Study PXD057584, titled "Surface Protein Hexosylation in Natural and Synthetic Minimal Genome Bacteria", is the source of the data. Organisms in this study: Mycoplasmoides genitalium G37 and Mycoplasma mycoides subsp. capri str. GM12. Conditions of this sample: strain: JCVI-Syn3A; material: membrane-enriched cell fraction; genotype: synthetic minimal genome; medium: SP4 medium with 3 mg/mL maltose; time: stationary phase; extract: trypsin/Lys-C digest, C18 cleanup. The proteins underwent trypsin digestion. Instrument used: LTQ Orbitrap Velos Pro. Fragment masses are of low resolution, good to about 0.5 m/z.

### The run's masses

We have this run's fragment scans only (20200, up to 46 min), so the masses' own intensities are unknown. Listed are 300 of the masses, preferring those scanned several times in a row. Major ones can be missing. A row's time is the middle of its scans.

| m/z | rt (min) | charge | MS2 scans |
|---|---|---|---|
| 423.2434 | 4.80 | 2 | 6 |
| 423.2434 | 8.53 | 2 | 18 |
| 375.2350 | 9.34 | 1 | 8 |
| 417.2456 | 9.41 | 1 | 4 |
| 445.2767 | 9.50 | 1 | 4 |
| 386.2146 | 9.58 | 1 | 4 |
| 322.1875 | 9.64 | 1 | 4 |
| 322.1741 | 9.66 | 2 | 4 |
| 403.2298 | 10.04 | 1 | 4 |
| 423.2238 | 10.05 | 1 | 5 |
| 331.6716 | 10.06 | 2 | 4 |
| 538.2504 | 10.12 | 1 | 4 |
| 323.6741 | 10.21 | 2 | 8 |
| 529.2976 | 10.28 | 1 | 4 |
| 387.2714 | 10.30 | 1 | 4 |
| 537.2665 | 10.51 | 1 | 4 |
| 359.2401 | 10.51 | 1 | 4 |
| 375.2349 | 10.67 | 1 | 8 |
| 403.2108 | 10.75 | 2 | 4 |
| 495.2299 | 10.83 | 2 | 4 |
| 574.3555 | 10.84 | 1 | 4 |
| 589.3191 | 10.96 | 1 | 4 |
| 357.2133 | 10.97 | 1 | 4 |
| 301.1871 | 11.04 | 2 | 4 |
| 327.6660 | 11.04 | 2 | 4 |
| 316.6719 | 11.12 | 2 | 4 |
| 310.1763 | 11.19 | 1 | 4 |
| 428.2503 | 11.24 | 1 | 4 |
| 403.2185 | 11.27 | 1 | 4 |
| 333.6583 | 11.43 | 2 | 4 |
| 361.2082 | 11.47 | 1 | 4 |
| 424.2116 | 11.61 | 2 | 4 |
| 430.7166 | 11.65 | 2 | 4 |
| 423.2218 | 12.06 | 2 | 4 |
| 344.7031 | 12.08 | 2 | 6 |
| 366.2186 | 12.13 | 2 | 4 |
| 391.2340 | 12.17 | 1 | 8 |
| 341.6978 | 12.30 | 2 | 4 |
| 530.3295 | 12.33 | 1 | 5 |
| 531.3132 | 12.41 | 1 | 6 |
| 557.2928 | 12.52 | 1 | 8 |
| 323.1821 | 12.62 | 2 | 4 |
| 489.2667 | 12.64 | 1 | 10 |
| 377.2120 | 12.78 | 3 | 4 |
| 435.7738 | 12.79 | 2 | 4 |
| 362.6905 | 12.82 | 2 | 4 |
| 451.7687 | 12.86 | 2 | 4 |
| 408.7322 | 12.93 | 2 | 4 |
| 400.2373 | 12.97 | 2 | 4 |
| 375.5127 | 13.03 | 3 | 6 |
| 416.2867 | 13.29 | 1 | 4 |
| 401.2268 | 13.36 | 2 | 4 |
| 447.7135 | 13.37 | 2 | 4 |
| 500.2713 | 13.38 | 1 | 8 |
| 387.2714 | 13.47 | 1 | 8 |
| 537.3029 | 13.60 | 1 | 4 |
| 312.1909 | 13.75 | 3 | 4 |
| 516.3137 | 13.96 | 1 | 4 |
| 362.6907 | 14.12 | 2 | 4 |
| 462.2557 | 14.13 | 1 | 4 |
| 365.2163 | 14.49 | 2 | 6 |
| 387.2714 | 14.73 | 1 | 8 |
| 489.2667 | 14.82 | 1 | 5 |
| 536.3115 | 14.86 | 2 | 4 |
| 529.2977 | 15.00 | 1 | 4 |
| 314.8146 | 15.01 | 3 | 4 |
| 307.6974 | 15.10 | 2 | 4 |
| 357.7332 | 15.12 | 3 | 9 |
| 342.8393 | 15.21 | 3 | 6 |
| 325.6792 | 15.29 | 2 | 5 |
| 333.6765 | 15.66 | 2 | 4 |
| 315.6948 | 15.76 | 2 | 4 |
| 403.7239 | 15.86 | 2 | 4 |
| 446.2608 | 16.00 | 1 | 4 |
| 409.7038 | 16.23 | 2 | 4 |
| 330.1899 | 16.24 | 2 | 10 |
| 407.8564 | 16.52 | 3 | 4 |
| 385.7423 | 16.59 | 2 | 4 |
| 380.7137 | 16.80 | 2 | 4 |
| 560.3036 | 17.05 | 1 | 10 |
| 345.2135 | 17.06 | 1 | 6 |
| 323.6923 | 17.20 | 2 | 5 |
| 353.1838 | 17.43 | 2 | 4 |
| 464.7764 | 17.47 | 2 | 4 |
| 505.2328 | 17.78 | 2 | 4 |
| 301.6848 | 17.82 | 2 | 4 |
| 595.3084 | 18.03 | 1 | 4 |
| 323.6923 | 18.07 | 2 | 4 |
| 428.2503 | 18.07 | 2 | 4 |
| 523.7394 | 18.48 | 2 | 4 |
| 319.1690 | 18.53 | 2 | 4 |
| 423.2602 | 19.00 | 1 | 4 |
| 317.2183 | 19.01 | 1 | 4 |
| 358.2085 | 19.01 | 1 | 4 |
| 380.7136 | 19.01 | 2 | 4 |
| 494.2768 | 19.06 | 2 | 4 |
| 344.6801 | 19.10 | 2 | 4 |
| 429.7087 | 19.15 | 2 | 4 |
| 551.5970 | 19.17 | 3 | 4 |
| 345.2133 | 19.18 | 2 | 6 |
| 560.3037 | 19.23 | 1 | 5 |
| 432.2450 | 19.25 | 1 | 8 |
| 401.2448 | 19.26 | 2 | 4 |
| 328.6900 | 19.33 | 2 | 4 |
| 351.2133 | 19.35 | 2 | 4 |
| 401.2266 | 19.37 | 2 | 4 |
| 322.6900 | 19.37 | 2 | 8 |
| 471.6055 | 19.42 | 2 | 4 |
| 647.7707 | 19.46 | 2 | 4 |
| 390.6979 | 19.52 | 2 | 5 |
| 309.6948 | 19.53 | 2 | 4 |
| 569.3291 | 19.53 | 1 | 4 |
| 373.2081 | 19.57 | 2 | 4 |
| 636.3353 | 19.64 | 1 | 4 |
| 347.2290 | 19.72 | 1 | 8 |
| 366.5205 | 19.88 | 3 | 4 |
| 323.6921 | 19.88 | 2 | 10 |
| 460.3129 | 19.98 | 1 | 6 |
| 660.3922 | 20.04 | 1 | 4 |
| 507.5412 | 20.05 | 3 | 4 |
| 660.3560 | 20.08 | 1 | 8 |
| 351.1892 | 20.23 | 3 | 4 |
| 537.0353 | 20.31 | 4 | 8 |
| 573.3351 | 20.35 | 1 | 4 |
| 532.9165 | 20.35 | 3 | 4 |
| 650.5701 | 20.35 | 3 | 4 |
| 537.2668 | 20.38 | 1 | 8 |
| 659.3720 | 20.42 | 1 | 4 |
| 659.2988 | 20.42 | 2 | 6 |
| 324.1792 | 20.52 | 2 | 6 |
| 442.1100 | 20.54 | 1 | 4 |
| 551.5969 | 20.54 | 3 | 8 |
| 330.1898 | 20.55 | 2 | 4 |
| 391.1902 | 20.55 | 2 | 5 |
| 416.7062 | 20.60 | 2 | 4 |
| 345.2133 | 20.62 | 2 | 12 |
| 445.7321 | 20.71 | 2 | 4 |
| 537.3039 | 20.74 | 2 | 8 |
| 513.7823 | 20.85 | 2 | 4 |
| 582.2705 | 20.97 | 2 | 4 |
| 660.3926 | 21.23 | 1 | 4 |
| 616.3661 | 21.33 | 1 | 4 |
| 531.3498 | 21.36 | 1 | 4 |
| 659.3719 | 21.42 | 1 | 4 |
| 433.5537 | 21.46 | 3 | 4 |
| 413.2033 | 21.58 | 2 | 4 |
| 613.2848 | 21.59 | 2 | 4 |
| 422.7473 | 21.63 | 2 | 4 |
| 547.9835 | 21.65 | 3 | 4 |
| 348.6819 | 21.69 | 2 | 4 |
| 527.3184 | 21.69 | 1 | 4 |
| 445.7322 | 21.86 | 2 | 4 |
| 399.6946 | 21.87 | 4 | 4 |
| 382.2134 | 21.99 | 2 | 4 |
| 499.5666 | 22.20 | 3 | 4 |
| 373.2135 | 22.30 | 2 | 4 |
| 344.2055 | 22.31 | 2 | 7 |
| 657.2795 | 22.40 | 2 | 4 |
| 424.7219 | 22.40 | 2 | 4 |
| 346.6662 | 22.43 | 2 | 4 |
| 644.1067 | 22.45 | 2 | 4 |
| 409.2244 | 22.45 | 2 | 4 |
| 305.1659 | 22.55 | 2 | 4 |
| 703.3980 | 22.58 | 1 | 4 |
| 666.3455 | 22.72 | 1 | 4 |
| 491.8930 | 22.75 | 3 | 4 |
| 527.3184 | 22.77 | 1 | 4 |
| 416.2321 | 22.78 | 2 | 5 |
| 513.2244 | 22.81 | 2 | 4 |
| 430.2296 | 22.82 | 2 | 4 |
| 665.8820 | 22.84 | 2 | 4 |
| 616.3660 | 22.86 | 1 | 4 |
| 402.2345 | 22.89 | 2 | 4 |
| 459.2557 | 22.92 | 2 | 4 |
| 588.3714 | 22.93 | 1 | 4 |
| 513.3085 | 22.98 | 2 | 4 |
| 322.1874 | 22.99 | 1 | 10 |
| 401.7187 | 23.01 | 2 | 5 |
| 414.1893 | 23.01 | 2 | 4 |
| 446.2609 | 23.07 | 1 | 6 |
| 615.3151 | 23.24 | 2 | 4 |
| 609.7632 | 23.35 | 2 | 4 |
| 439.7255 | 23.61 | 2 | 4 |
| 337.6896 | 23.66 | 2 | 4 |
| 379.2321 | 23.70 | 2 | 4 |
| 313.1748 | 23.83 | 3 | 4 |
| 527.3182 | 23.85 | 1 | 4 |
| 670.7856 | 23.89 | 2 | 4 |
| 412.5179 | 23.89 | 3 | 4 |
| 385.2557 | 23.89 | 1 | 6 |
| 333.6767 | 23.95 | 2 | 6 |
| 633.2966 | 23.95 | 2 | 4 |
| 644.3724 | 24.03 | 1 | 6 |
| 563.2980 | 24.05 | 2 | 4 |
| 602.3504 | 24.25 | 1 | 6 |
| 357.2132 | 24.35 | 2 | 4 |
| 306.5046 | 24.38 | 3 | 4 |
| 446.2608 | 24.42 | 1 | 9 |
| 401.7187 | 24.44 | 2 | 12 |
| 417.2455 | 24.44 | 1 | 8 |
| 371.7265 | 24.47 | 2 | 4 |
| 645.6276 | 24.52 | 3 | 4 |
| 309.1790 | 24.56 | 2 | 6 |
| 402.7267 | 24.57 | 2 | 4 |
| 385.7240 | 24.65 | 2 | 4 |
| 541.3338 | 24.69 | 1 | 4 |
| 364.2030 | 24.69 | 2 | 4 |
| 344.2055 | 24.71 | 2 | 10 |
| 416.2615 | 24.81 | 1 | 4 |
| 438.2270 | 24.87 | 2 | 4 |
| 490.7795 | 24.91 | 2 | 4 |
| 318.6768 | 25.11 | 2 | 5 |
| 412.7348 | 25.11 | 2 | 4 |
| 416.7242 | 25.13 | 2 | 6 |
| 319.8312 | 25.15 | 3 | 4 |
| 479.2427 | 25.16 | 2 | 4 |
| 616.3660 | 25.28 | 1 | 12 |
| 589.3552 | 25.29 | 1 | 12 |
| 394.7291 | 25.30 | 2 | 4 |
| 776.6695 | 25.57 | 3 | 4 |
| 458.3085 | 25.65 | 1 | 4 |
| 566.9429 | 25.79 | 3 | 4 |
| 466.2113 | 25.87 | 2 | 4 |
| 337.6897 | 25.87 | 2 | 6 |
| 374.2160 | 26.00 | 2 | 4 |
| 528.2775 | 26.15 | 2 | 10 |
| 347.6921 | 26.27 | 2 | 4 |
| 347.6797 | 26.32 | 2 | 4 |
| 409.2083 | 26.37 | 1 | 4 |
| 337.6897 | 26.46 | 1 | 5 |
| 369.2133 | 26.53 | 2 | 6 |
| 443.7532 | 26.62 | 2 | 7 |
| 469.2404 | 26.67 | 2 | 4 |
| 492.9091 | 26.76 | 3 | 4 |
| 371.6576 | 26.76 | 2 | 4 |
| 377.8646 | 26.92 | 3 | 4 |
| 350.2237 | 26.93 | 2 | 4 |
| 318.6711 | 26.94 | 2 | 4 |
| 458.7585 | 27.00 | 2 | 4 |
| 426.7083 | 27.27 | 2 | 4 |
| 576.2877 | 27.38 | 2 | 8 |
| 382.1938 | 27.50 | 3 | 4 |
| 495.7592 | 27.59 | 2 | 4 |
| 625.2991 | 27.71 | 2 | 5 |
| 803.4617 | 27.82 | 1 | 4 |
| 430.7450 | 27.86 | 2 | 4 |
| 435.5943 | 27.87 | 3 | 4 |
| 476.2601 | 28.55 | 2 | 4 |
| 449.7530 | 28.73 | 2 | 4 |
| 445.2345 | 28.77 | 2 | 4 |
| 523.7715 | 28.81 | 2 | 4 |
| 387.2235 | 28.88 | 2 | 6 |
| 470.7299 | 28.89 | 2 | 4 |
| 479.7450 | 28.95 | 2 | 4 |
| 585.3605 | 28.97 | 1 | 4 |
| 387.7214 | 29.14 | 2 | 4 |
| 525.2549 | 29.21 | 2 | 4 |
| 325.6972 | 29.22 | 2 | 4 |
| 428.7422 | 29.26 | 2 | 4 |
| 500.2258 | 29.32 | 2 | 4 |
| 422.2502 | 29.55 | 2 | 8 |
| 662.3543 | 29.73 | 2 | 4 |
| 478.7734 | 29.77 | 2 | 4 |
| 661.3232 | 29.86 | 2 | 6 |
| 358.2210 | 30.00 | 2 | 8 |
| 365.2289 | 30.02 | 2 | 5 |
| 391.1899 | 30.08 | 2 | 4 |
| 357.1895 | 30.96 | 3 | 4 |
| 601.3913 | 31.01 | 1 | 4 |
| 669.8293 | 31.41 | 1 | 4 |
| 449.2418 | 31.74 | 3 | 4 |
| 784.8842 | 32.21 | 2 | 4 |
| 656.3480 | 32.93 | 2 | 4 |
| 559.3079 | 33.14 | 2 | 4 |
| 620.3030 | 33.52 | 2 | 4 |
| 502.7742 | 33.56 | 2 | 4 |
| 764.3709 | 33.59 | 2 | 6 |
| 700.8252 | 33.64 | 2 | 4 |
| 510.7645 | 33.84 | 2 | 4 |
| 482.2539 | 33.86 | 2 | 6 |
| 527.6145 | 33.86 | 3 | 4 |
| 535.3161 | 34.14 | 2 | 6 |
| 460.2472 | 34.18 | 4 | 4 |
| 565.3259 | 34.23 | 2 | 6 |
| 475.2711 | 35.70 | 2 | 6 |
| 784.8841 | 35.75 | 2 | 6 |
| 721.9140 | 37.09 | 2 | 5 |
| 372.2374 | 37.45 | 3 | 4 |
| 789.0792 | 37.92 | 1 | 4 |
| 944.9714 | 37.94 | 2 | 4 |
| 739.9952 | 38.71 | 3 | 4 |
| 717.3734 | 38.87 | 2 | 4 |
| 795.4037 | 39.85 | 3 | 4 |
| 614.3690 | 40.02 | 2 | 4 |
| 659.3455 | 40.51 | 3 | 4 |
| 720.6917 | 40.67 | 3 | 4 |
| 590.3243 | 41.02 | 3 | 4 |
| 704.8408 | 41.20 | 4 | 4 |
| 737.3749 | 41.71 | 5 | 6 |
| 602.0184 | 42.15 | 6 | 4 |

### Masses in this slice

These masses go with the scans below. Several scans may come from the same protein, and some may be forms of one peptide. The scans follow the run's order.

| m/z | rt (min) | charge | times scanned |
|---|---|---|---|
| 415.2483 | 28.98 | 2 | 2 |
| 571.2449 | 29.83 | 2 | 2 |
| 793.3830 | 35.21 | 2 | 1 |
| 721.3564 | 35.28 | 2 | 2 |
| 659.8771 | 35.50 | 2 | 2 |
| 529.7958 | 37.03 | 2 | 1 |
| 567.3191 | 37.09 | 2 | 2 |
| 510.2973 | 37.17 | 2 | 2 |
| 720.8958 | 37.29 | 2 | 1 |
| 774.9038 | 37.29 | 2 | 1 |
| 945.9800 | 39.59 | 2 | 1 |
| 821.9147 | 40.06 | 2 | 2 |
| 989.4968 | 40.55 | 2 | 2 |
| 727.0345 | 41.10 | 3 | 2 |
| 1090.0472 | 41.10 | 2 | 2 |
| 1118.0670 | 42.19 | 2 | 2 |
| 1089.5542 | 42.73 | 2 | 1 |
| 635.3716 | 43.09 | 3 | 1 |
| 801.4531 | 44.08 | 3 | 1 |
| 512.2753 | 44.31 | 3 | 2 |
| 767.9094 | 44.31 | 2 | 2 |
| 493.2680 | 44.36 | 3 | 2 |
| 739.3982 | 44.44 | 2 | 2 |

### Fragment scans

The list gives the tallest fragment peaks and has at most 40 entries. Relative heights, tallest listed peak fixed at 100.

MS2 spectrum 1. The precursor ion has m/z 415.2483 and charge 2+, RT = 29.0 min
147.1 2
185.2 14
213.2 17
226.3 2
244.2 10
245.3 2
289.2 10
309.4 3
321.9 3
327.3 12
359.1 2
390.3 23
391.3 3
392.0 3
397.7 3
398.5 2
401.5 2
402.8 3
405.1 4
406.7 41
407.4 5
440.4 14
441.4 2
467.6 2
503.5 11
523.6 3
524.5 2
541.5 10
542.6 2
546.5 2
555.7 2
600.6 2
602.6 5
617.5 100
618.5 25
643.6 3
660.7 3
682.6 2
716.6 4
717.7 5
Assigned peaks: 289.2: y3, 390.3: y4, 503.5: y5, 617.5: y6, 716.6: y7, 213.2: b2, 327.3: b3, 440.4: b4, 541.5: b5, 185.2: a2, 406.7: precursor-H2O 2+, 391.3: y4 13C, 441.4: b4 13C, 542.6: b5 13C, 618.5: y6 13C
Suggested sequence: IVNITGGR (99%)
From: Cell division protein FtsZ (ftsZ, A0AAE2EJT1, Mycoplasma mycoides)

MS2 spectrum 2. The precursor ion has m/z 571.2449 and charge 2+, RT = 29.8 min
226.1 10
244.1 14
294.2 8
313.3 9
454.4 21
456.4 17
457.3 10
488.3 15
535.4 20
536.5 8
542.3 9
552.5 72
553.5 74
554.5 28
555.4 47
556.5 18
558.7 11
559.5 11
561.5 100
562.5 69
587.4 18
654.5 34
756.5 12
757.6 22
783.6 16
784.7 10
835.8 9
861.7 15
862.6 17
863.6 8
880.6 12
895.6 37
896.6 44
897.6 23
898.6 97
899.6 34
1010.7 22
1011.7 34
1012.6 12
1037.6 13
Assigned peaks: 454.4: y3, 555.4: y4, 654.5: y5, 783.6: y6, 898.6: y7, 244.1: b2, 488.3: b4, 587.4: b5, 556.5: y4 13C, 784.7: y6 13C, 899.6: y7 13C
Suggested sequence: NEDEVTFC[Carbamidomethyl]K (99%)
From: Methionyl-tRNA formyltransferase (fmt, Q6MTF8, Mycoplasma mycoides)

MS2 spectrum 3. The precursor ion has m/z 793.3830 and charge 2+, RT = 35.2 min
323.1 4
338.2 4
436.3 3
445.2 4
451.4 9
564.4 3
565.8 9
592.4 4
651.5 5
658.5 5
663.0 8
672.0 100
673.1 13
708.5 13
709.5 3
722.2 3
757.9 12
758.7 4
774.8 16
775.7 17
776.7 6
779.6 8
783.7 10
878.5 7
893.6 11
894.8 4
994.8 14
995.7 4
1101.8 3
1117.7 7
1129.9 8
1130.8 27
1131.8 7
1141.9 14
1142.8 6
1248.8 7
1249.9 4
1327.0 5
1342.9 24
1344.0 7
Assigned peaks: 338.2: y2, 451.4: y3, 651.5: y5, 708.5: y6, 893.6: y8, 994.8: y9, 1141.9: y10, 1327.0: y12, 445.2: b4, 592.4: b5, 878.5: b8, 1248.8: b12, 1117.7: b11-H2O, 709.5: y6 13C, 894.8: y8 13C, 995.7: y9 13C, 1142.8: y10 13C, 1249.9: b12 13C
Suggested sequence: [Carbamidomethyl]-SDGQFTNAGSIIYR (60%) or SD[Carbamidomethyl]GQFTNAGSIIYR (5%)
From: Large ribosomal subunit protein bL27 (rpmA, Q6MT50, Mycoplasma mycoides), if the peptide is right

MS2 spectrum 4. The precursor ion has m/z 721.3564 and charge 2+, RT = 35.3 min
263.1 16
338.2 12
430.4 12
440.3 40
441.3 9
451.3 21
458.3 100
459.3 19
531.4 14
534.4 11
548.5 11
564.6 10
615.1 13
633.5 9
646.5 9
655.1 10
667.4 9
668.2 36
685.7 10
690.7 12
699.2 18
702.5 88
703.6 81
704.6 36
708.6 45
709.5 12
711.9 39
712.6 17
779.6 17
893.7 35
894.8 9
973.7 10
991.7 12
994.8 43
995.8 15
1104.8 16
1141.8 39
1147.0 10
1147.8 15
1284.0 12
Assigned peaks: 338.2: y2, 451.3: y3, 564.6: y4, 708.6: y6, 779.6: y7, 893.7: y8, 994.8: y9, 1141.8: y10, 991.7: b10, 1104.8: b11, 633.5: y5-H2O, 690.7: y6-H2O, 655.1: y12-H2O 2+, 430.4: b4-H2O, 531.4: b5-H2O, 646.5: b6-NH3, 973.7: b10-H2O, 712.6: precursor-H2O 2+, 709.5: y6 13C, 894.8: y8 13C, 995.8: y9 13C
Suggested sequence: DGQFTNAGSIIYR (99%)
From: Large ribosomal subunit protein bL27 (rpmA, Q6MT50, Mycoplasma mycoides)

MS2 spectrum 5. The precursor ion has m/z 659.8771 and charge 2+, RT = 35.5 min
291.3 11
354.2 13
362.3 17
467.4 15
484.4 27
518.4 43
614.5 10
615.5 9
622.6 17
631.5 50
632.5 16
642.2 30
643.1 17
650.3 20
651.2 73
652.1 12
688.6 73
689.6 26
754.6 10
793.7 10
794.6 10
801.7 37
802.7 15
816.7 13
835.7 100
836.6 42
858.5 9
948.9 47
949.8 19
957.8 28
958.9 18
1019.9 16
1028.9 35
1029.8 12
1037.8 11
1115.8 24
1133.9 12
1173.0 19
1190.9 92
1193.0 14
Assigned peaks: 291.3: y3, 362.3: y4, 518.4: y6, 688.6: y8, 835.7: y9, 948.9: y10, 1019.9: y11, 1133.9: y12, 1190.9: y13, 484.4: b5, 801.7: b8, 858.5: b9, 957.8: b10, 1028.9: b11, 1115.8: b12, 1173.0: b13, 354.2: b4-NH3, 467.4: b5-NH3, 614.5: b6-NH3 or y7-NH3, 631.5: y7 or b6, 651.2: precursor-H2O 2+, 689.6: y8 13C, 802.7: b8 13C, 836.6: y9 13C, 949.8: y10 13C, 958.9: b10 13C, 1029.8: b11 13C
Suggested sequence: KGNALFGIGVASGK (99%)
From: Cell division protein FtsZ (ftsZ, A0AAE2EJT1, Mycoplasma mycoides)

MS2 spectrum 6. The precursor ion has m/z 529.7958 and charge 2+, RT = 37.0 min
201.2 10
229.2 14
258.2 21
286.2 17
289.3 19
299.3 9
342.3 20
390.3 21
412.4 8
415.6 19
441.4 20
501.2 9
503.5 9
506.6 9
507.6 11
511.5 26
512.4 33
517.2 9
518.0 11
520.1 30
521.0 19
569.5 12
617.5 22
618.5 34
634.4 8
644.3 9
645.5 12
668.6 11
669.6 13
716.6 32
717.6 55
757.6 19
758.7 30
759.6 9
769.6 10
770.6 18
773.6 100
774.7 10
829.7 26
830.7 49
Against scan 1, this peptide measures about 229.10 Da heavier. The peaks in common include that scan's y3, y4 and y5. Shifted by that mass: scan 1's b4 to 669.6 (b6 here), b5 to 770.6 (b7 here).
Assigned peaks: 289.3: y3, 390.3: y4, 503.5: y5, 618.5: y6, 717.6: y7, 830.7: y8, 229.2: b2, 342.3: b3, 441.4: b4, 669.6: b6, 770.6: b7, 201.2: a2
Suggested sequence: DIIVN[Deamidated]ITGGR (98%)
From: Cell division protein FtsZ (ftsZ, A0AAE2EJT1, Mycoplasma mycoides)

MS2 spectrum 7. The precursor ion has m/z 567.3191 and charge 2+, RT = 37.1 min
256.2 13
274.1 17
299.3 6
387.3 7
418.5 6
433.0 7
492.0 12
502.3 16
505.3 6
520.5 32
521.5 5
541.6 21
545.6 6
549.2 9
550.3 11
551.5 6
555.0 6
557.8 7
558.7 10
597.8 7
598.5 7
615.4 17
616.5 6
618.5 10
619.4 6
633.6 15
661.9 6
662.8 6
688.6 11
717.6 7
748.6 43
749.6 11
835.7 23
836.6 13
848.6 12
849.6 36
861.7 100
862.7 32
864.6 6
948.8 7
Compared with scan 5, the neutral mass is about 185.12 Da lighter. The peaks in common include scan 5's y8 and y9. Shifted by that mass: that scan's b5 to 299.3 (b3 here).
Assigned peaks: 688.6: y8, 835.7: y9, 299.3: b3, 274.1: y3-NH3, 598.5: b6-H2O, 836.6: y9 13C
Suggested sequence: NALFGIGVASGK (50%)
From: Cell division protein FtsZ (ftsZ, A0AAE2EJT1, Mycoplasma mycoides), if the peptide is right

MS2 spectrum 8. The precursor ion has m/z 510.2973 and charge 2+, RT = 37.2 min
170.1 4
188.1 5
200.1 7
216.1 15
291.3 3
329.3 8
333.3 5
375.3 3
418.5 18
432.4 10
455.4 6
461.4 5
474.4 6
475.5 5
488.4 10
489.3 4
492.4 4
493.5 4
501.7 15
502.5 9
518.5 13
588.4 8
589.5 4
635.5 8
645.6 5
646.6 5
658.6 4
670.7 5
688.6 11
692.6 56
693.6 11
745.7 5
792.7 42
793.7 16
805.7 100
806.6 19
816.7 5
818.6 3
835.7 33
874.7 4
Relative to scan 5, the neutral mass is about 299.16 Da lighter. Shared peaks include that scan's y3, y6, y8 and y9. Moved by the same mass: scan 5's b10 to 658.6 (b7 here), b12 to 816.7 (b9 here).
Assigned peaks: 291.3: y3, 461.4: y5, 518.5: y6, 688.6: y8, 835.7: y9, 418.5: y9 2+, 658.6: b7, 816.7: b9, 670.7: y8-H2O, 818.6: y9-NH3, 474.4: a5, 501.7: precursor-H2O 2+
Suggested sequence: ALFGIGVASGK (99%)
From: Cell division protein FtsZ (ftsZ, A0AAE2EJT1, Mycoplasma mycoides)

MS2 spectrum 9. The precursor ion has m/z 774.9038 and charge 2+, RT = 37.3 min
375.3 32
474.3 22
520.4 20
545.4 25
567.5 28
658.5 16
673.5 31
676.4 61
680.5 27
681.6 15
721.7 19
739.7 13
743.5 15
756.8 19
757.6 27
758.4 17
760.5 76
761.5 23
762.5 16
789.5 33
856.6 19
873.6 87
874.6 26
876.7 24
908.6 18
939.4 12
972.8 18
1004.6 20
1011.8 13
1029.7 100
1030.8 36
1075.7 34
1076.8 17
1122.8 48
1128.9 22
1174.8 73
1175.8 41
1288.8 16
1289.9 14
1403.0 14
Assigned peaks: 375.3: y3, 474.3: y4, 545.4: y5, 673.5: y6, 760.5: y7, 873.6: y8, 972.8: y9, 1029.7: y10, 1128.9: y11, 739.7: y14 2+, 520.4: b5, 676.4: b7, 789.5: b8, 1004.6: b10, 1075.7: b11, 1174.8: b12, 1288.8: b13, 743.5: y7-NH3, 856.6: y8-NH3, 761.5: y7 13C, 874.6: y8 13C, 1030.8: y10 13C, 1076.8: b11 13C, 1175.8: b12 13C, 1289.9: b13 13C
Suggested sequence: AYDAVGVISQAVNNK (99%)
From: Cell division protein FtsZ (ftsZ, A0AAE2EJT1, Mycoplasma mycoides)

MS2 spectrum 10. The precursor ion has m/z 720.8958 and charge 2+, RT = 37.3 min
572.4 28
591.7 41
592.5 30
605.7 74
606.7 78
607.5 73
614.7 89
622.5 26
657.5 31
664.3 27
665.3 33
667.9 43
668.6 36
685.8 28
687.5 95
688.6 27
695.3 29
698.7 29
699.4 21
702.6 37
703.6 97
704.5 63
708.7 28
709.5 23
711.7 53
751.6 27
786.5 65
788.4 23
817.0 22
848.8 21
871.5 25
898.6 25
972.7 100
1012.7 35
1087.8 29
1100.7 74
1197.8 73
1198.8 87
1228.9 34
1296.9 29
Assigned peaks: 614.7: y6, 751.6: y7, 898.6: y8, 1012.7: y9, 1197.8: b11, 711.7: precursor-H2O 2+
Suggested sequence: IDSINFHGSLLPK (99%)
From: Methionyl-tRNA formyltransferase (fmt, Q6MTF8, Mycoplasma mycoides)

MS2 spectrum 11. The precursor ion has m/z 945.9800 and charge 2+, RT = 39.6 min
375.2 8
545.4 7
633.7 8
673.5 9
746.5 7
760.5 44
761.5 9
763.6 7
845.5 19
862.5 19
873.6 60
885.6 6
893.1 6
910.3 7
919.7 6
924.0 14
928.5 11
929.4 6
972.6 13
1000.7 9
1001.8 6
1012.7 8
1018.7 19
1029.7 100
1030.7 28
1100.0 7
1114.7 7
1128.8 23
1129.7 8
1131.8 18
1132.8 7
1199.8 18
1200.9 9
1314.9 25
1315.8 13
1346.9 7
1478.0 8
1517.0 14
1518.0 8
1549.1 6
Compared with scan 9, this peptide measures about 342.15 Da heavier. Recurring here: scan 9's y3, y5, y6, y7, y8, y9, y10 and y11. Moved by the same mass: that scan's b5 to 862.5 (b8 here), b7 to 1018.7 (b10 here), b8 to 1131.8 (b11 here), b10 to 1346.9 (b13 here), b12 to 1517.0 (b15 here).
Assigned peaks: 375.2: y3, 545.4: y5, 673.5: y6, 760.5: y7, 873.6: y8, 972.6: y9, 1029.7: y10, 1128.8: y11, 1199.8: y12, 1314.9: y13, 1478.0: y14, 1549.1: y15, 763.6: b7, 862.5: b8, 919.7: b9, 1018.7: b10, 1131.8: b11, 1346.9: b13, 1517.0: b15, 1012.7: y10-NH3, 746.5: b7-NH3, 845.5: b8-NH3, 1000.7: b10-H2O, 1114.7: b11-NH3, 761.5: y7 13C, 1001.8: b10-H2O 13C, 1030.7: y10 13C, 1129.7: y11 13C, 1132.8: b11 13C, 1200.9: y12 13C, 1315.8: y13 13C, 1518.0: b15 13C
Suggested sequence: LNDAYDAVGVISQAVNNK (99%)
From: Cell division protein FtsZ (ftsZ, A0AAE2EJT1, Mycoplasma mycoides)

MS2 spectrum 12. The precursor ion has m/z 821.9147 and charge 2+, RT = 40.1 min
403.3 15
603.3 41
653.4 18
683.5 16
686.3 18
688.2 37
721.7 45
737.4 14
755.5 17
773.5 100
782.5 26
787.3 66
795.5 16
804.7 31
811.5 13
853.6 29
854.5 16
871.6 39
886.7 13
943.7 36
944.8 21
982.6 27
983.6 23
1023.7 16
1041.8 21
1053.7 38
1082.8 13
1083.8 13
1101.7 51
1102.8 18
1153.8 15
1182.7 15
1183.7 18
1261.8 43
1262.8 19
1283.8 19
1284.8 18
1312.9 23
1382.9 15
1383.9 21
Assigned peaks: 653.4: y5, 782.5: y6, 982.6: y8, 1053.7: y9, 1182.7: y10, 1283.8: y11, 1382.9: y12, 1153.8: b10, 1284.8: y11 13C
Suggested sequence: LFVTQ[Deamidated]ASLEYIDDK (90%)
From: nicotinate phosphoribosyltransferase (TS59_0752, A0AAE2EIG0, Mycoplasma mycoides)

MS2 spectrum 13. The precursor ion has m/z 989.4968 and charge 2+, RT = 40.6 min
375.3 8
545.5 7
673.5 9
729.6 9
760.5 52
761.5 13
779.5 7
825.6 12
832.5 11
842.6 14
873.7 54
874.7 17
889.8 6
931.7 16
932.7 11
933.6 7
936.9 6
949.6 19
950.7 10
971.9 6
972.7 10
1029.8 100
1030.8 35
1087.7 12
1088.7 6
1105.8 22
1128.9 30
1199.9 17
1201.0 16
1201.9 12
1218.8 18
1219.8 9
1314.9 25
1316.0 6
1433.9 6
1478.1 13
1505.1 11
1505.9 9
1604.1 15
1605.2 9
Compared with scan 11, this peptide measures about 87.03 Da heavier. The peaks in common include that scan's y7, y8, y9, y10, y11, y12, y13 and y14. Moved by the same mass: scan 11's b8 to 949.6 (b9 here), b10 to 1105.8 (b11 here), b11 to 1218.8 (b12 here), b13 to 1433.9 (b14 here), b15 to 1604.1 (b16 here).
Assigned peaks: 375.3: y3, 545.5: y5, 673.5: y6, 760.5: y7, 873.7: y8, 972.7: y9, 1029.8: y10, 1128.9: y11, 1199.9: y12, 1314.9: y13, 1478.1: y14, 889.8: y17 2+, 779.5: b7, 949.6: b9, 1105.8: b11, 1218.8: b12, 1433.9: b14, 1505.1: b15, 1604.1: b16, 832.5: b8-H2O, 931.7: b9-H2O, 1087.7: b11-H2O, 874.7: y8 13C, 950.7: b9 13C, 1030.8: y10 13C, 1201.0: y12 13C, 1219.8: b12 13C, 1316.0: y13 13C, 1505.9: b15 13C, 1605.2: b16 13C
Suggested sequence: SLNDAYDAVGVISQAVNNK (99%)
From: Cell division protein FtsZ (ftsZ, A0AAE2EJT1, Mycoplasma mycoides)

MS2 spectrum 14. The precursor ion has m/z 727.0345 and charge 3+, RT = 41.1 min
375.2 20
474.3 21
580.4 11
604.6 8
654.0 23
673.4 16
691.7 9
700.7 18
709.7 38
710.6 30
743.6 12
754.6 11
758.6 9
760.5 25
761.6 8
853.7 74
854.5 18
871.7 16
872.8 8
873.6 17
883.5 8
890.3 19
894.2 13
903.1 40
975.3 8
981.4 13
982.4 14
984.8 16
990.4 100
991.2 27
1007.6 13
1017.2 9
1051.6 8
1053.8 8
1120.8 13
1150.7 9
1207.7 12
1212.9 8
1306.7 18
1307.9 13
Relative to scan 13, the neutral mass is about 201.10 Da heavier. Recurring here: scan 13's y3, y6, y7, y8 and y17 2+. Shifted by that mass: scan 13's b9 to 1150.7 (b11 here), b11 to 1306.7 (b13 here).
Assigned peaks: 375.2: y3, 474.3: y4, 673.4: y6, 760.5: y7, 873.6: y8, 890.3: y17 2+, 990.4: y19 2+, 1051.6: b10, 1150.7: b11, 1207.7: b12, 604.6: b12 2+, 1306.7: b13, 654.0: b13 2+, 853.7: b17 2+, 903.1: b18 2+, 1017.2: b20 2+, 894.2: b18-H2O 2+, 761.6: y7 13C, 1307.9: b13 13C
Suggested sequence: TVSLN[Deamidated]DAYDAVGVISQAVNNK (85%)
From: Cell division protein FtsZ (ftsZ, A0AAE2EJT1, Mycoplasma mycoides)

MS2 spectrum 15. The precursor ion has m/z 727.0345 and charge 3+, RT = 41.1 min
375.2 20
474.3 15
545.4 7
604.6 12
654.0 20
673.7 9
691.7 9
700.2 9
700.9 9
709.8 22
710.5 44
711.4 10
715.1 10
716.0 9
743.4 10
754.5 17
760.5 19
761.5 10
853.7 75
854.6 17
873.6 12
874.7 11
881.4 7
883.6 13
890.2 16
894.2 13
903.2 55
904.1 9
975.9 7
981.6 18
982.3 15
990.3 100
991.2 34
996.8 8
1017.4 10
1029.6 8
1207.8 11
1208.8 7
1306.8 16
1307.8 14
The same precursor as scan 14 and at about the same time. Recurring here: that scan's b20 2+, y3, y4, y6, y7, y8, y17 2+ and y19 2+.
Assigned peaks: 375.2: y3, 474.3: y4, 545.4: y5, 673.7: y6, 760.5: y7, 873.6: y8, 1029.6: y10, 890.2: y17 2+, 990.3: y19 2+, 1207.8: b12, 604.6: b12 2+, 1306.8: b13, 654.0: b13 2+, 710.5: b14 2+, 853.7: b17 2+, 903.2: b18 2+, 1017.4: b20 2+, 743.4: y7-NH3, 894.2: b18-H2O 2+, 761.5: y7 13C, 1208.8: b12 13C, 1307.8: b13 13C
Suggested sequence: TVSLN[Deamidated]DAYDAVGVISQAVNNK (75%)
From: Cell division protein FtsZ (ftsZ, A0AAE2EJT1, Mycoplasma mycoides), if the peptide is right

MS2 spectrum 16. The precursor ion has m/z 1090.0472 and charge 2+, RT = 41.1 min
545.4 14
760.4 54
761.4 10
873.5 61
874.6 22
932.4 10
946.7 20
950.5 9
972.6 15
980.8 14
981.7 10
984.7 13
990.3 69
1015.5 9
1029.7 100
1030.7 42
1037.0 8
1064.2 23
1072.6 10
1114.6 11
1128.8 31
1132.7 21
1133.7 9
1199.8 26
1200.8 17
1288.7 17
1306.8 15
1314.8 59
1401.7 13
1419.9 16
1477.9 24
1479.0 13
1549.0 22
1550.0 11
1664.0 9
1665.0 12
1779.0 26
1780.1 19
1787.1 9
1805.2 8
The same neutral mass as scan 14, in a different charge state and at about the same time. Shared peaks include scan 14's b13, y7, y8 and y19 2+.
Assigned peaks: 545.4: y5, 760.4: y7, 873.5: y8, 972.6: y9, 1029.7: y10, 1128.8: y11, 1199.8: y12, 1314.8: y13, 1477.9: y14, 1549.0: y15, 1664.0: y16, 1779.0: y17, 946.7: y18 2+, 990.3: y19 2+, 1306.8: b13, 1419.9: b14, 1805.2: b18, 1132.7: b11-H2O, 1288.7: b13-H2O, 1401.7: b14-H2O, 1787.1: b18-H2O, 761.4: y7 13C, 874.6: y8 13C, 1030.7: y10 13C, 1200.8: y12 13C, 1479.0: y14 13C, 1550.0: y15 13C, 1665.0: y16 13C, 1780.1: y17 13C
Suggested sequence: TVSLN[Deamidated]DAYDAVGVISQAVNNK (90%)
From: Cell division protein FtsZ (ftsZ, A0AAE2EJT1, Mycoplasma mycoides)

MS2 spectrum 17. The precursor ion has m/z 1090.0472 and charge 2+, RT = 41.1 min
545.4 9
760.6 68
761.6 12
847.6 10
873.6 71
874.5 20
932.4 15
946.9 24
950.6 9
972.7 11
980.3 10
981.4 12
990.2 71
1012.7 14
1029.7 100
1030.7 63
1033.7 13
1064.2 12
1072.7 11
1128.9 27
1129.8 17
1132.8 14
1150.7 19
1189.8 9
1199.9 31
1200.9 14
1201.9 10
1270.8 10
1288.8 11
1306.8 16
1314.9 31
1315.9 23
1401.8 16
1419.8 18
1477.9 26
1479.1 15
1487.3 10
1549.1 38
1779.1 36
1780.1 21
The same precursor as scan 16 and at about the same time. Recurring here: scan 16's y11, y12, y13, y14, y15, y17, y18 2+ and y19 2+.
Assigned peaks: 545.4: y5, 760.6: y7, 873.6: y8, 972.7: y9, 1029.7: y10, 1128.9: y11, 1199.9: y12, 1314.9: y13, 1477.9: y14, 1549.1: y15, 1779.1: y17, 946.9: y18 2+, 990.2: y19 2+, 1150.7: b11, 1306.8: b13, 1419.8: b14, 1012.7: y10-NH3, 981.4: y19-H2O 2+, 847.6: b8-H2O, 1033.7: b10-H2O, 1189.8: b12-H2O, 1288.8: b13-H2O, 1401.8: b14-H2O, 761.6: y7 13C, 874.5: y8 13C, 1030.7: y10 13C, 1129.8: y11 13C, 1200.9: y12 13C, 1315.9: y13 13C, 1479.1: y14 13C, 1780.1: y17 13C
Suggested sequence: TVSLN[Deamidated]DAYDAVGVISQAVNNK (95%)
From: Cell division protein FtsZ (ftsZ, A0AAE2EJT1, Mycoplasma mycoides)

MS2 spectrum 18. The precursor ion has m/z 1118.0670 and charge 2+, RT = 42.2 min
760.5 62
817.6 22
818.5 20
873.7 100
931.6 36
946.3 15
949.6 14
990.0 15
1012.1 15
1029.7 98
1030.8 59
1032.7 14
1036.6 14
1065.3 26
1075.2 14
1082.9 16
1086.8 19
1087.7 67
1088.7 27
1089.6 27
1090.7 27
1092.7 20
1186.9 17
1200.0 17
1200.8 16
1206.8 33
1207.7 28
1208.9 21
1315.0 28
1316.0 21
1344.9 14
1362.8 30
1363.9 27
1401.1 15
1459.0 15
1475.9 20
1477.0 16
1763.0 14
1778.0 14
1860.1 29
Assigned peaks: 760.5: y7, 873.7: y8, 1029.7: y10, 1200.0: y12, 1315.0: y13, 1778.0: y17, 946.3: y18 2+, 1036.6: b9, 1206.8: b11, 1362.8: b13, 1475.9: b14, 1089.6: b10-H2O, 1344.9: b13-H2O, 1459.0: b14-NH3, 1030.8: y10 13C, 1200.8: y12 13C, 1207.7: b11 13C, 1316.0: y13 13C, 1363.9: b13 13C, 1477.0: b14 13C
Suggested sequence: [Carbamidomethyl]-TVSLNDAYDAVGVISQAVNNK (35%)
From: Cell division protein FtsZ (ftsZ, A0AAE2EJT1, Mycoplasma mycoides), if the peptide is right

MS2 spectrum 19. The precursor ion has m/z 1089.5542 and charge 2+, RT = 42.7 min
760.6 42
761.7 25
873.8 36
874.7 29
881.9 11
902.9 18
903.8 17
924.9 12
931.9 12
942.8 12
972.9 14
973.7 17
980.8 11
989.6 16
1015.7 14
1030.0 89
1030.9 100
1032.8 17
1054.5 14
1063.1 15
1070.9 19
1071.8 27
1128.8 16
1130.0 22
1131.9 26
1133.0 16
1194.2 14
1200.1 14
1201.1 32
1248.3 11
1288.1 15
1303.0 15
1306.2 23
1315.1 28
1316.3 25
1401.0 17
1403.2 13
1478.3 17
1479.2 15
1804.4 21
Against scan 16, the neutral mass is about 0.99 Da lighter. Shared peaks include that scan's y7, y8, y9, y10, y11, y12 and y13.
Assigned peaks: 760.6: y7, 873.8: y8, 972.9: y9, 1030.0: y10, 1128.8: y11, 1200.1: y12, 1315.1: y13, 1032.8: b10-H2O, 1131.9: b11-H2O, 1401.0: b14-H2O, 761.7: y7 13C, 1133.0: b11-H2O 13C
Suggested sequence: TVSLNDAYDAVGVISQAVNNK (90%)
From: Cell division protein FtsZ (ftsZ, A0AAE2EJT1, Mycoplasma mycoides)

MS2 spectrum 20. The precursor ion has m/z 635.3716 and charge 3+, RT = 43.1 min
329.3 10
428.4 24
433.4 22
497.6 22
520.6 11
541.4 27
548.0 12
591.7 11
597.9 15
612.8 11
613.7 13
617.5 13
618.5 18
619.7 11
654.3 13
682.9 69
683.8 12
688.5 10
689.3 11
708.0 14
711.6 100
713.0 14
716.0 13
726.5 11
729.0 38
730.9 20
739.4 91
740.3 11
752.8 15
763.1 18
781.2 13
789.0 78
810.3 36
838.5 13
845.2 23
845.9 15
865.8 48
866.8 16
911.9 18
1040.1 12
Assigned peaks: 433.4: y7 2+, 497.6: y8 2+, 548.0: y9 2+, 654.3: y11 2+, 739.4: y13 2+, 845.2: y15 2+, 329.3: b4, 428.4: b5, 541.4: b6, 711.6: b8, 520.6: b11 2+, 865.8: b17 2+ or y7
Suggested sequence: SGALVIGIVTKPFIFEGR (99%)
From: Cell division protein FtsZ (ftsZ, A0AAE2EJT1, Mycoplasma mycoides)

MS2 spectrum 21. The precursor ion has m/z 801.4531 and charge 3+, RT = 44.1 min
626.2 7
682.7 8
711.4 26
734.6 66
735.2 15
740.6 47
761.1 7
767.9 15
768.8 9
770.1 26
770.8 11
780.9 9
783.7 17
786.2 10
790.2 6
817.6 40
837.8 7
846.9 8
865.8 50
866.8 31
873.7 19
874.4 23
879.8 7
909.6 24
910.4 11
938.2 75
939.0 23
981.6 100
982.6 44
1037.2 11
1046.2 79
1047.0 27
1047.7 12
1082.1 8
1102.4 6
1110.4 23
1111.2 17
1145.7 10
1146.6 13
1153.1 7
Assigned peaks: no ion series assigned
Suggested sequence: unassigned

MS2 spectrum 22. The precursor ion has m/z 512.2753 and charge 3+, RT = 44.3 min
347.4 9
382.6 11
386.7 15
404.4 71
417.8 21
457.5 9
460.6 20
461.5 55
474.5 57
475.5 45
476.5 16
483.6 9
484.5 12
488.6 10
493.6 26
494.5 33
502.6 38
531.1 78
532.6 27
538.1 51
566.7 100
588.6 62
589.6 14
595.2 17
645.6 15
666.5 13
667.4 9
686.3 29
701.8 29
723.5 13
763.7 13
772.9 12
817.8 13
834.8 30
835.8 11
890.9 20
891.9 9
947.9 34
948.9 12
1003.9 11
Assigned peaks: 347.4: y3, 404.4: y4, 588.6: y6, 701.8: y7, 772.9: y8, 460.6: y9 2+, 763.7: b7, 382.6: b7 2+, 834.8: b8, 417.8: b8 2+, 947.9: b9, 474.5: b9 2+, 531.1: b10 2+, 566.7: b11 2+, 595.2: b12 2+, 645.6: b13 2+, 457.5: y5-H2O, 686.3: b14-H2O 2+, 589.6: y6 13C, 835.8: b8 13C, 948.9: b9 13C
Suggested sequence: [Carbamidomethyl]-GGDDTLFALIAGTVK (25%) or GGD[Carbamidomethyl]DTLFALIAGTVK (15%) or GGDD[Carbamidomethyl]TLFALIAGTVK (15%)
From: Large ribosomal subunit protein bL27 (rpmA, Q6MT50, Mycoplasma mycoides), if the peptide is right

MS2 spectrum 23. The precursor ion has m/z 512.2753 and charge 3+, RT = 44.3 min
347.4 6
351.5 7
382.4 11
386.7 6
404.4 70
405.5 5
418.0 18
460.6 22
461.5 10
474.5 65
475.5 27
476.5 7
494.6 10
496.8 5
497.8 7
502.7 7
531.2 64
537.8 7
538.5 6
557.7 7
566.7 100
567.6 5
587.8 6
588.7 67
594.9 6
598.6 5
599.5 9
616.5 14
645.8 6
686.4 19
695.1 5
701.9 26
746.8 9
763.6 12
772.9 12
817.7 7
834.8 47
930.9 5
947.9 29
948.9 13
Assigned peaks: 347.4: y3, 404.4: y4, 588.7: y6, 701.9: y7, 351.5: y7 2+, 772.9: y8, 460.6: y9 2+, 616.5: b6, 763.6: b7, 382.4: b7 2+, 834.8: b8, 418.0: b8 2+, 947.9: b9, 474.5: b9 2+, 531.2: b10 2+, 566.7: b11 2+, 645.8: b13 2+, 695.1: b14 2+, 598.6: b6-H2O, 557.7: b11-H2O 2+, 405.5: y4 13C, 948.9: b9 13C
Suggested sequence: [Carbamidomethyl]-GGDDTLFALIAGTVK (30%) or GGD[Carbamidomethyl]DTLFALIAGTVK (15%) or GGDD[Carbamidomethyl]TLFALIAGTVK (15%)
From: Large ribosomal subunit protein bL27 (rpmA, Q6MT50, Mycoplasma mycoides), if the peptide is right

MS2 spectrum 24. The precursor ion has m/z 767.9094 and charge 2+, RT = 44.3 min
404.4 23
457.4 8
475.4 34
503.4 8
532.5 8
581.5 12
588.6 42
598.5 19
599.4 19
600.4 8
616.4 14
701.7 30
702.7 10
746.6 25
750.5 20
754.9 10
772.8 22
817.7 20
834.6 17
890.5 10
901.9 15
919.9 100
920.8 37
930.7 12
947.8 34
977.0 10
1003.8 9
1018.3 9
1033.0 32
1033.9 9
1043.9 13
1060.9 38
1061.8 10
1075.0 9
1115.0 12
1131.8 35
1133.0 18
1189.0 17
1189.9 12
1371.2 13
Assigned peaks: 404.4: y4, 475.4: y5, 588.6: y6, 701.7: y7, 772.8: y8, 919.9: y9, 1033.0: y10, 503.4: b5, 616.4: b6, 834.6: b8, 947.8: b9, 1060.9: b10, 1131.8: b11, 1189.0: b12, 901.9: y9-H2O, 598.5: b6-H2O, 702.7: y7 13C, 920.8: y9 13C, 1033.9: y10 13C, 1061.8: b10 13C, 1133.0: b11 13C, 1189.9: b12 13C
Suggested sequence: [Carbamidomethyl]-GGDDTLFALIAGTVK (65%)
From: Large ribosomal subunit protein bL27 (rpmA, Q6MT50, Mycoplasma mycoides), if the peptide is right

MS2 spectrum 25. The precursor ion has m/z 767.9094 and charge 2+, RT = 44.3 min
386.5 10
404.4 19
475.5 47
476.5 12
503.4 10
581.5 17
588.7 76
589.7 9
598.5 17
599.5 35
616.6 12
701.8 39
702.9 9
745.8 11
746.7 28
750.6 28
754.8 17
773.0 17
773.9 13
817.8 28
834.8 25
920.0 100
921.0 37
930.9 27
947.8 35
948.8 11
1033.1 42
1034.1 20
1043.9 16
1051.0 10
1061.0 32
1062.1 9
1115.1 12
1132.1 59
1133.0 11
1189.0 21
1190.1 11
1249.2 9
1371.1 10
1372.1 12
Assigned peaks: 404.4: y4, 475.5: y5, 588.7: y6, 701.8: y7, 920.0: y9, 1033.1: y10, 1249.2: y12, 503.4: b5, 616.6: b6, 834.8: b8, 947.8: b9, 1061.0: b10, 1189.0: b12, 386.5: y4-H2O, 754.8: y8-H2O, 598.5: b6-H2O, 745.8: b7-H2O, 1371.1: b14-H2O, 476.5: y5 13C, 589.7: y6 13C, 702.9: y7 13C, 921.0: y9 13C, 948.8: b9 13C, 1034.1: y10 13C, 1062.1: b10 13C, 1190.1: b12 13C
Suggested sequence: [Carbamidomethyl]-GGDDTLFALIAGTVK (30%) or GGD[Carbamidomethyl]DTLFALIAGTVK (15%) or GGDD[Carbamidomethyl]TLFALIAGTVK (15%)
From: Large ribosomal subunit protein bL27 (rpmA, Q6MT50, Mycoplasma mycoides), if the peptide is right

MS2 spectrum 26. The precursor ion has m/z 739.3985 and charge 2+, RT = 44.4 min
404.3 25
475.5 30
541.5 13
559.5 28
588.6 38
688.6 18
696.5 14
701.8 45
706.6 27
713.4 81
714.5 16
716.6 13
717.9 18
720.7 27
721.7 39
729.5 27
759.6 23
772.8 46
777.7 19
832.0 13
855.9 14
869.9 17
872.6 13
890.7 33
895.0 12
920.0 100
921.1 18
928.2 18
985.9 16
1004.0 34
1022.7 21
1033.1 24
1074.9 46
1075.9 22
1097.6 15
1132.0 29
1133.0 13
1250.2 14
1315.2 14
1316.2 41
Assigned peaks: 404.3: y4, 475.5: y5, 588.6: y6, 701.8: y7, 772.8: y8, 920.0: y9, 1033.1: y10, 559.5: b6, 706.6: b7, 777.7: b8, 890.7: b9, 1004.0: b10, 1074.9: b11, 1132.0: b12, 541.5: b6-H2O, 688.6: b7-H2O, 759.6: b8-H2O, 872.6: b9-H2O, 985.9: b10-H2O, 921.1: y9 13C, 1075.9: b11 13C, 1133.0: b12 13C
Suggested sequence: GGDDTLFALIAGTVK (99%)
From: Large ribosomal subunit protein bL27 (rpmA, Q6MT50, Mycoplasma mycoides)

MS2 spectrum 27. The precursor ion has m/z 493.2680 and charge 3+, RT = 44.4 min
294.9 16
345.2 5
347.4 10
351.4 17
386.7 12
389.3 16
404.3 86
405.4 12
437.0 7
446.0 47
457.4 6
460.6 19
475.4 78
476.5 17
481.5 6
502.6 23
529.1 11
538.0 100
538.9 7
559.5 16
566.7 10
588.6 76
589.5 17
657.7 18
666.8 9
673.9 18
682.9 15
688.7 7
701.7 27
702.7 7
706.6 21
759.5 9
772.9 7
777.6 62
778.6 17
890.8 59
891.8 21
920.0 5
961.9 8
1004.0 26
The same neutral mass as scan 26, at another charge and at about the same time. Shared peaks include scan 26's b7, b8, b9, y4, y5, y6, y7 and y8.
Assigned peaks: 347.4: y3, 404.3: y4, 475.4: y5, 588.6: y6, 294.9: y6 2+, 701.7: y7, 351.4: y7 2+, 772.9: y8, 460.6: y9 2+, 682.9: y13 2+, 559.5: b6, 706.6: b7, 777.6: b8, 389.3: b8 2+, 890.8: b9, 446.0: b9 2+, 502.6: b10 2+, 538.0: b11 2+, 566.7: b12 2+, 666.8: b14 2+, 457.4: y5-H2O, 759.5: b8-H2O, 437.0: b9-H2O 2+, 529.1: b11-H2O 2+, 657.7: b14-H2O 2+, 405.4: y4 13C, 476.5: y5 13C, 589.5: y6 13C, 702.7: y7 13C, 778.6: b8 13C, 891.8: b9 13C
Suggested sequence: GGDDTLFALIAGTVK (99%)
From: Large ribosomal subunit protein bL27 (rpmA, Q6MT50, Mycoplasma mycoides)

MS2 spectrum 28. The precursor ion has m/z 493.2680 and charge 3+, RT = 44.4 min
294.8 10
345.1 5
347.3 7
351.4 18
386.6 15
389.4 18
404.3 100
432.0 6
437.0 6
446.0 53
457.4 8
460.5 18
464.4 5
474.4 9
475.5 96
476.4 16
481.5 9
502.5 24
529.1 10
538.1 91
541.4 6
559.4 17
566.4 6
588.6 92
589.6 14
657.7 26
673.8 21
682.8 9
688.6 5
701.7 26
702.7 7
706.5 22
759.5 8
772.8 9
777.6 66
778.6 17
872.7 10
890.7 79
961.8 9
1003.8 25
The same precursor as scan 27 and at about the same time. Recurring here: that scan's y5, y6, y6 2+, y7, y7 2+, y8, y9 2+ and y13 2+.
Assigned peaks: 347.3: y3, 404.3: y4, 475.5: y5, 588.6: y6, 294.8: y6 2+, 701.7: y7, 351.4: y7 2+, 772.8: y8, 460.5: y9 2+, 682.8: y13 2+, 559.4: b6, 706.5: b7, 777.6: b8, 389.4: b8 2+, 890.7: b9, 446.0: b9 2+, 1003.8: b10, 502.5: b10 2+, 538.1: b11 2+, 566.4: b12 2+, 673.8: y13-H2O 2+, 541.4: b6-H2O, 688.6: b7-H2O, 345.1: b7-H2O 2+, 759.5: b8-H2O, 872.7: b9-H2O, 437.0: b9-H2O 2+, 529.1: b11-H2O 2+, 657.7: b14-H2O 2+, 476.4: y5 13C, 589.6: y6 13C, 702.7: y7 13C, 778.6: b8 13C
Suggested sequence: GGDDTLFALIAGTVK (99%)
From: Large ribosomal subunit protein bL27 (rpmA, Q6MT50, Mycoplasma mycoides)

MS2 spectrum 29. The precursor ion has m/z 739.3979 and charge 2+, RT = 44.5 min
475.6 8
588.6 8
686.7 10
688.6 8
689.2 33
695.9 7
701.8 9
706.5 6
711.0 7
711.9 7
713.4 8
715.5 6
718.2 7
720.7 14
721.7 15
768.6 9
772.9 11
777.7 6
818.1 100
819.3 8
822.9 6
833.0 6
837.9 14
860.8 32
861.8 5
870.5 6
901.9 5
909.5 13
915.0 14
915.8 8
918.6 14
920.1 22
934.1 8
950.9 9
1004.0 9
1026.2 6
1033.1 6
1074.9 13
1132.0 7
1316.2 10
Same neutral mass as scan 27, in a different charge state and at about the same time. Recurring here: that scan's b7, b8, y5, y6, y7 and y8.
Assigned peaks: 475.6: y5, 588.6: y6, 701.8: y7, 772.9: y8, 1033.1: y10, 706.5: b7, 777.7: b8, 1004.0: b10, 1074.9: b11, 1132.0: b12, 901.9: y9-H2O, 688.6: b7-H2O
Suggested sequence: GGDDTLFALIAGTVK (99%)
From: Large ribosomal subunit protein bL27 (rpmA, Q6MT50, Mycoplasma mycoides)

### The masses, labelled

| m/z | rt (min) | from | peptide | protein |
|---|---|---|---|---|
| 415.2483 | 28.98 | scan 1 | IVNITGGR | ftsZ |
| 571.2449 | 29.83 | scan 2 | NEDEVTFC[Carbamidomethyl]K | fmt |
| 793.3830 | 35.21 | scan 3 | [Carbamidomethyl]-SDGQFTNAGSIIYR (uncertain) | rpmA, if the peptide is right |
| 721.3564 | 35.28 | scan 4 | DGQFTNAGSIIYR | rpmA |
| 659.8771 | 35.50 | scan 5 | KGNALFGIGVASGK | ftsZ |
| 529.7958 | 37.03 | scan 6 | DIIVN[Deamidated]ITGGR | ftsZ |
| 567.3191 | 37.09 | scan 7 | NALFGIGVASGK (uncertain) | ftsZ, if the peptide is right |
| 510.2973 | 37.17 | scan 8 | ALFGIGVASGK | ftsZ |
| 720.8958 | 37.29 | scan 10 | IDSINFHGSLLPK | fmt |
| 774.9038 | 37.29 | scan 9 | AYDAVGVISQAVNNK | ftsZ |
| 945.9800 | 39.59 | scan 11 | LNDAYDAVGVISQAVNNK | ftsZ |
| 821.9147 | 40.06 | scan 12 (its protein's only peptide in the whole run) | LFVTQ[Deamidated]ASLEYIDDK | nicotinate phosphoribosyltransferase (A0AAE2EIG0) (rests on one peptide) |
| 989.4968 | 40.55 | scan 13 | SLNDAYDAVGVISQAVNNK | ftsZ |
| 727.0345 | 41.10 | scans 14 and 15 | TVSLN[Deamidated]DAYDAVGVISQAVNNK | ftsZ |
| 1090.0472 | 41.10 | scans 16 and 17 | TVSLN[Deamidated]DAYDAVGVISQAVNNK | ftsZ |
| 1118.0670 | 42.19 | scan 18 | [Carbamidomethyl]-TVSLNDAYDAVGVISQAVNNK (only a guess) | ftsZ, if the peptide is right |
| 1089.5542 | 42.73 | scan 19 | TVSLNDAYDAVGVISQAVNNK | ftsZ |
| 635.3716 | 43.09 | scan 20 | SGALVIGIVTKPFIFEGR | ftsZ |
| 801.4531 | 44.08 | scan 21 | unknown | - |
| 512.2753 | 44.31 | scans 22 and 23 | [Carbamidomethyl]-GGDDTLFALIAGTVK (only a guess) | rpmA, if the peptide is right |
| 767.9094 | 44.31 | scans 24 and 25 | [Carbamidomethyl]-GGDDTLFALIAGTVK (uncertain) | rpmA, if the peptide is right |
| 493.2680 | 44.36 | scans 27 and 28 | GGDDTLFALIAGTVK | rpmA |
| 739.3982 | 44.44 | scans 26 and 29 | GGDDTLFALIAGTVK | rpmA |

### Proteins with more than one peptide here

- Scans 1, 5, 6, 8, 9, 11, 13, 14, 16, 17, 19 and 20: 9 peptides of Cell division protein FtsZ (ftsZ, A0AAE2EJT1, Mycoplasma mycoides). These scans cover residues 121-138, 217-230 and 255-285 of its 386 residues. Scans 7, 15 and 18 may belong here too.
- Scans 2 and 10: 2 peptides of Methionyl-tRNA formyltransferase (fmt, Q6MTF8, Mycoplasma mycoides). These scans cover residues 104-116 and 197-205 of its 317 residues.
- Scans 4, 26, 27, 28 and 29: 2 peptides of Large ribosomal subunit protein bL27 (rpmA, Q6MT50, Mycoplasma mycoides). These scans cover residues 36-48 and 63-77 of its 93 residues. Scans 3, 22, 23, 24 and 25 may belong here too.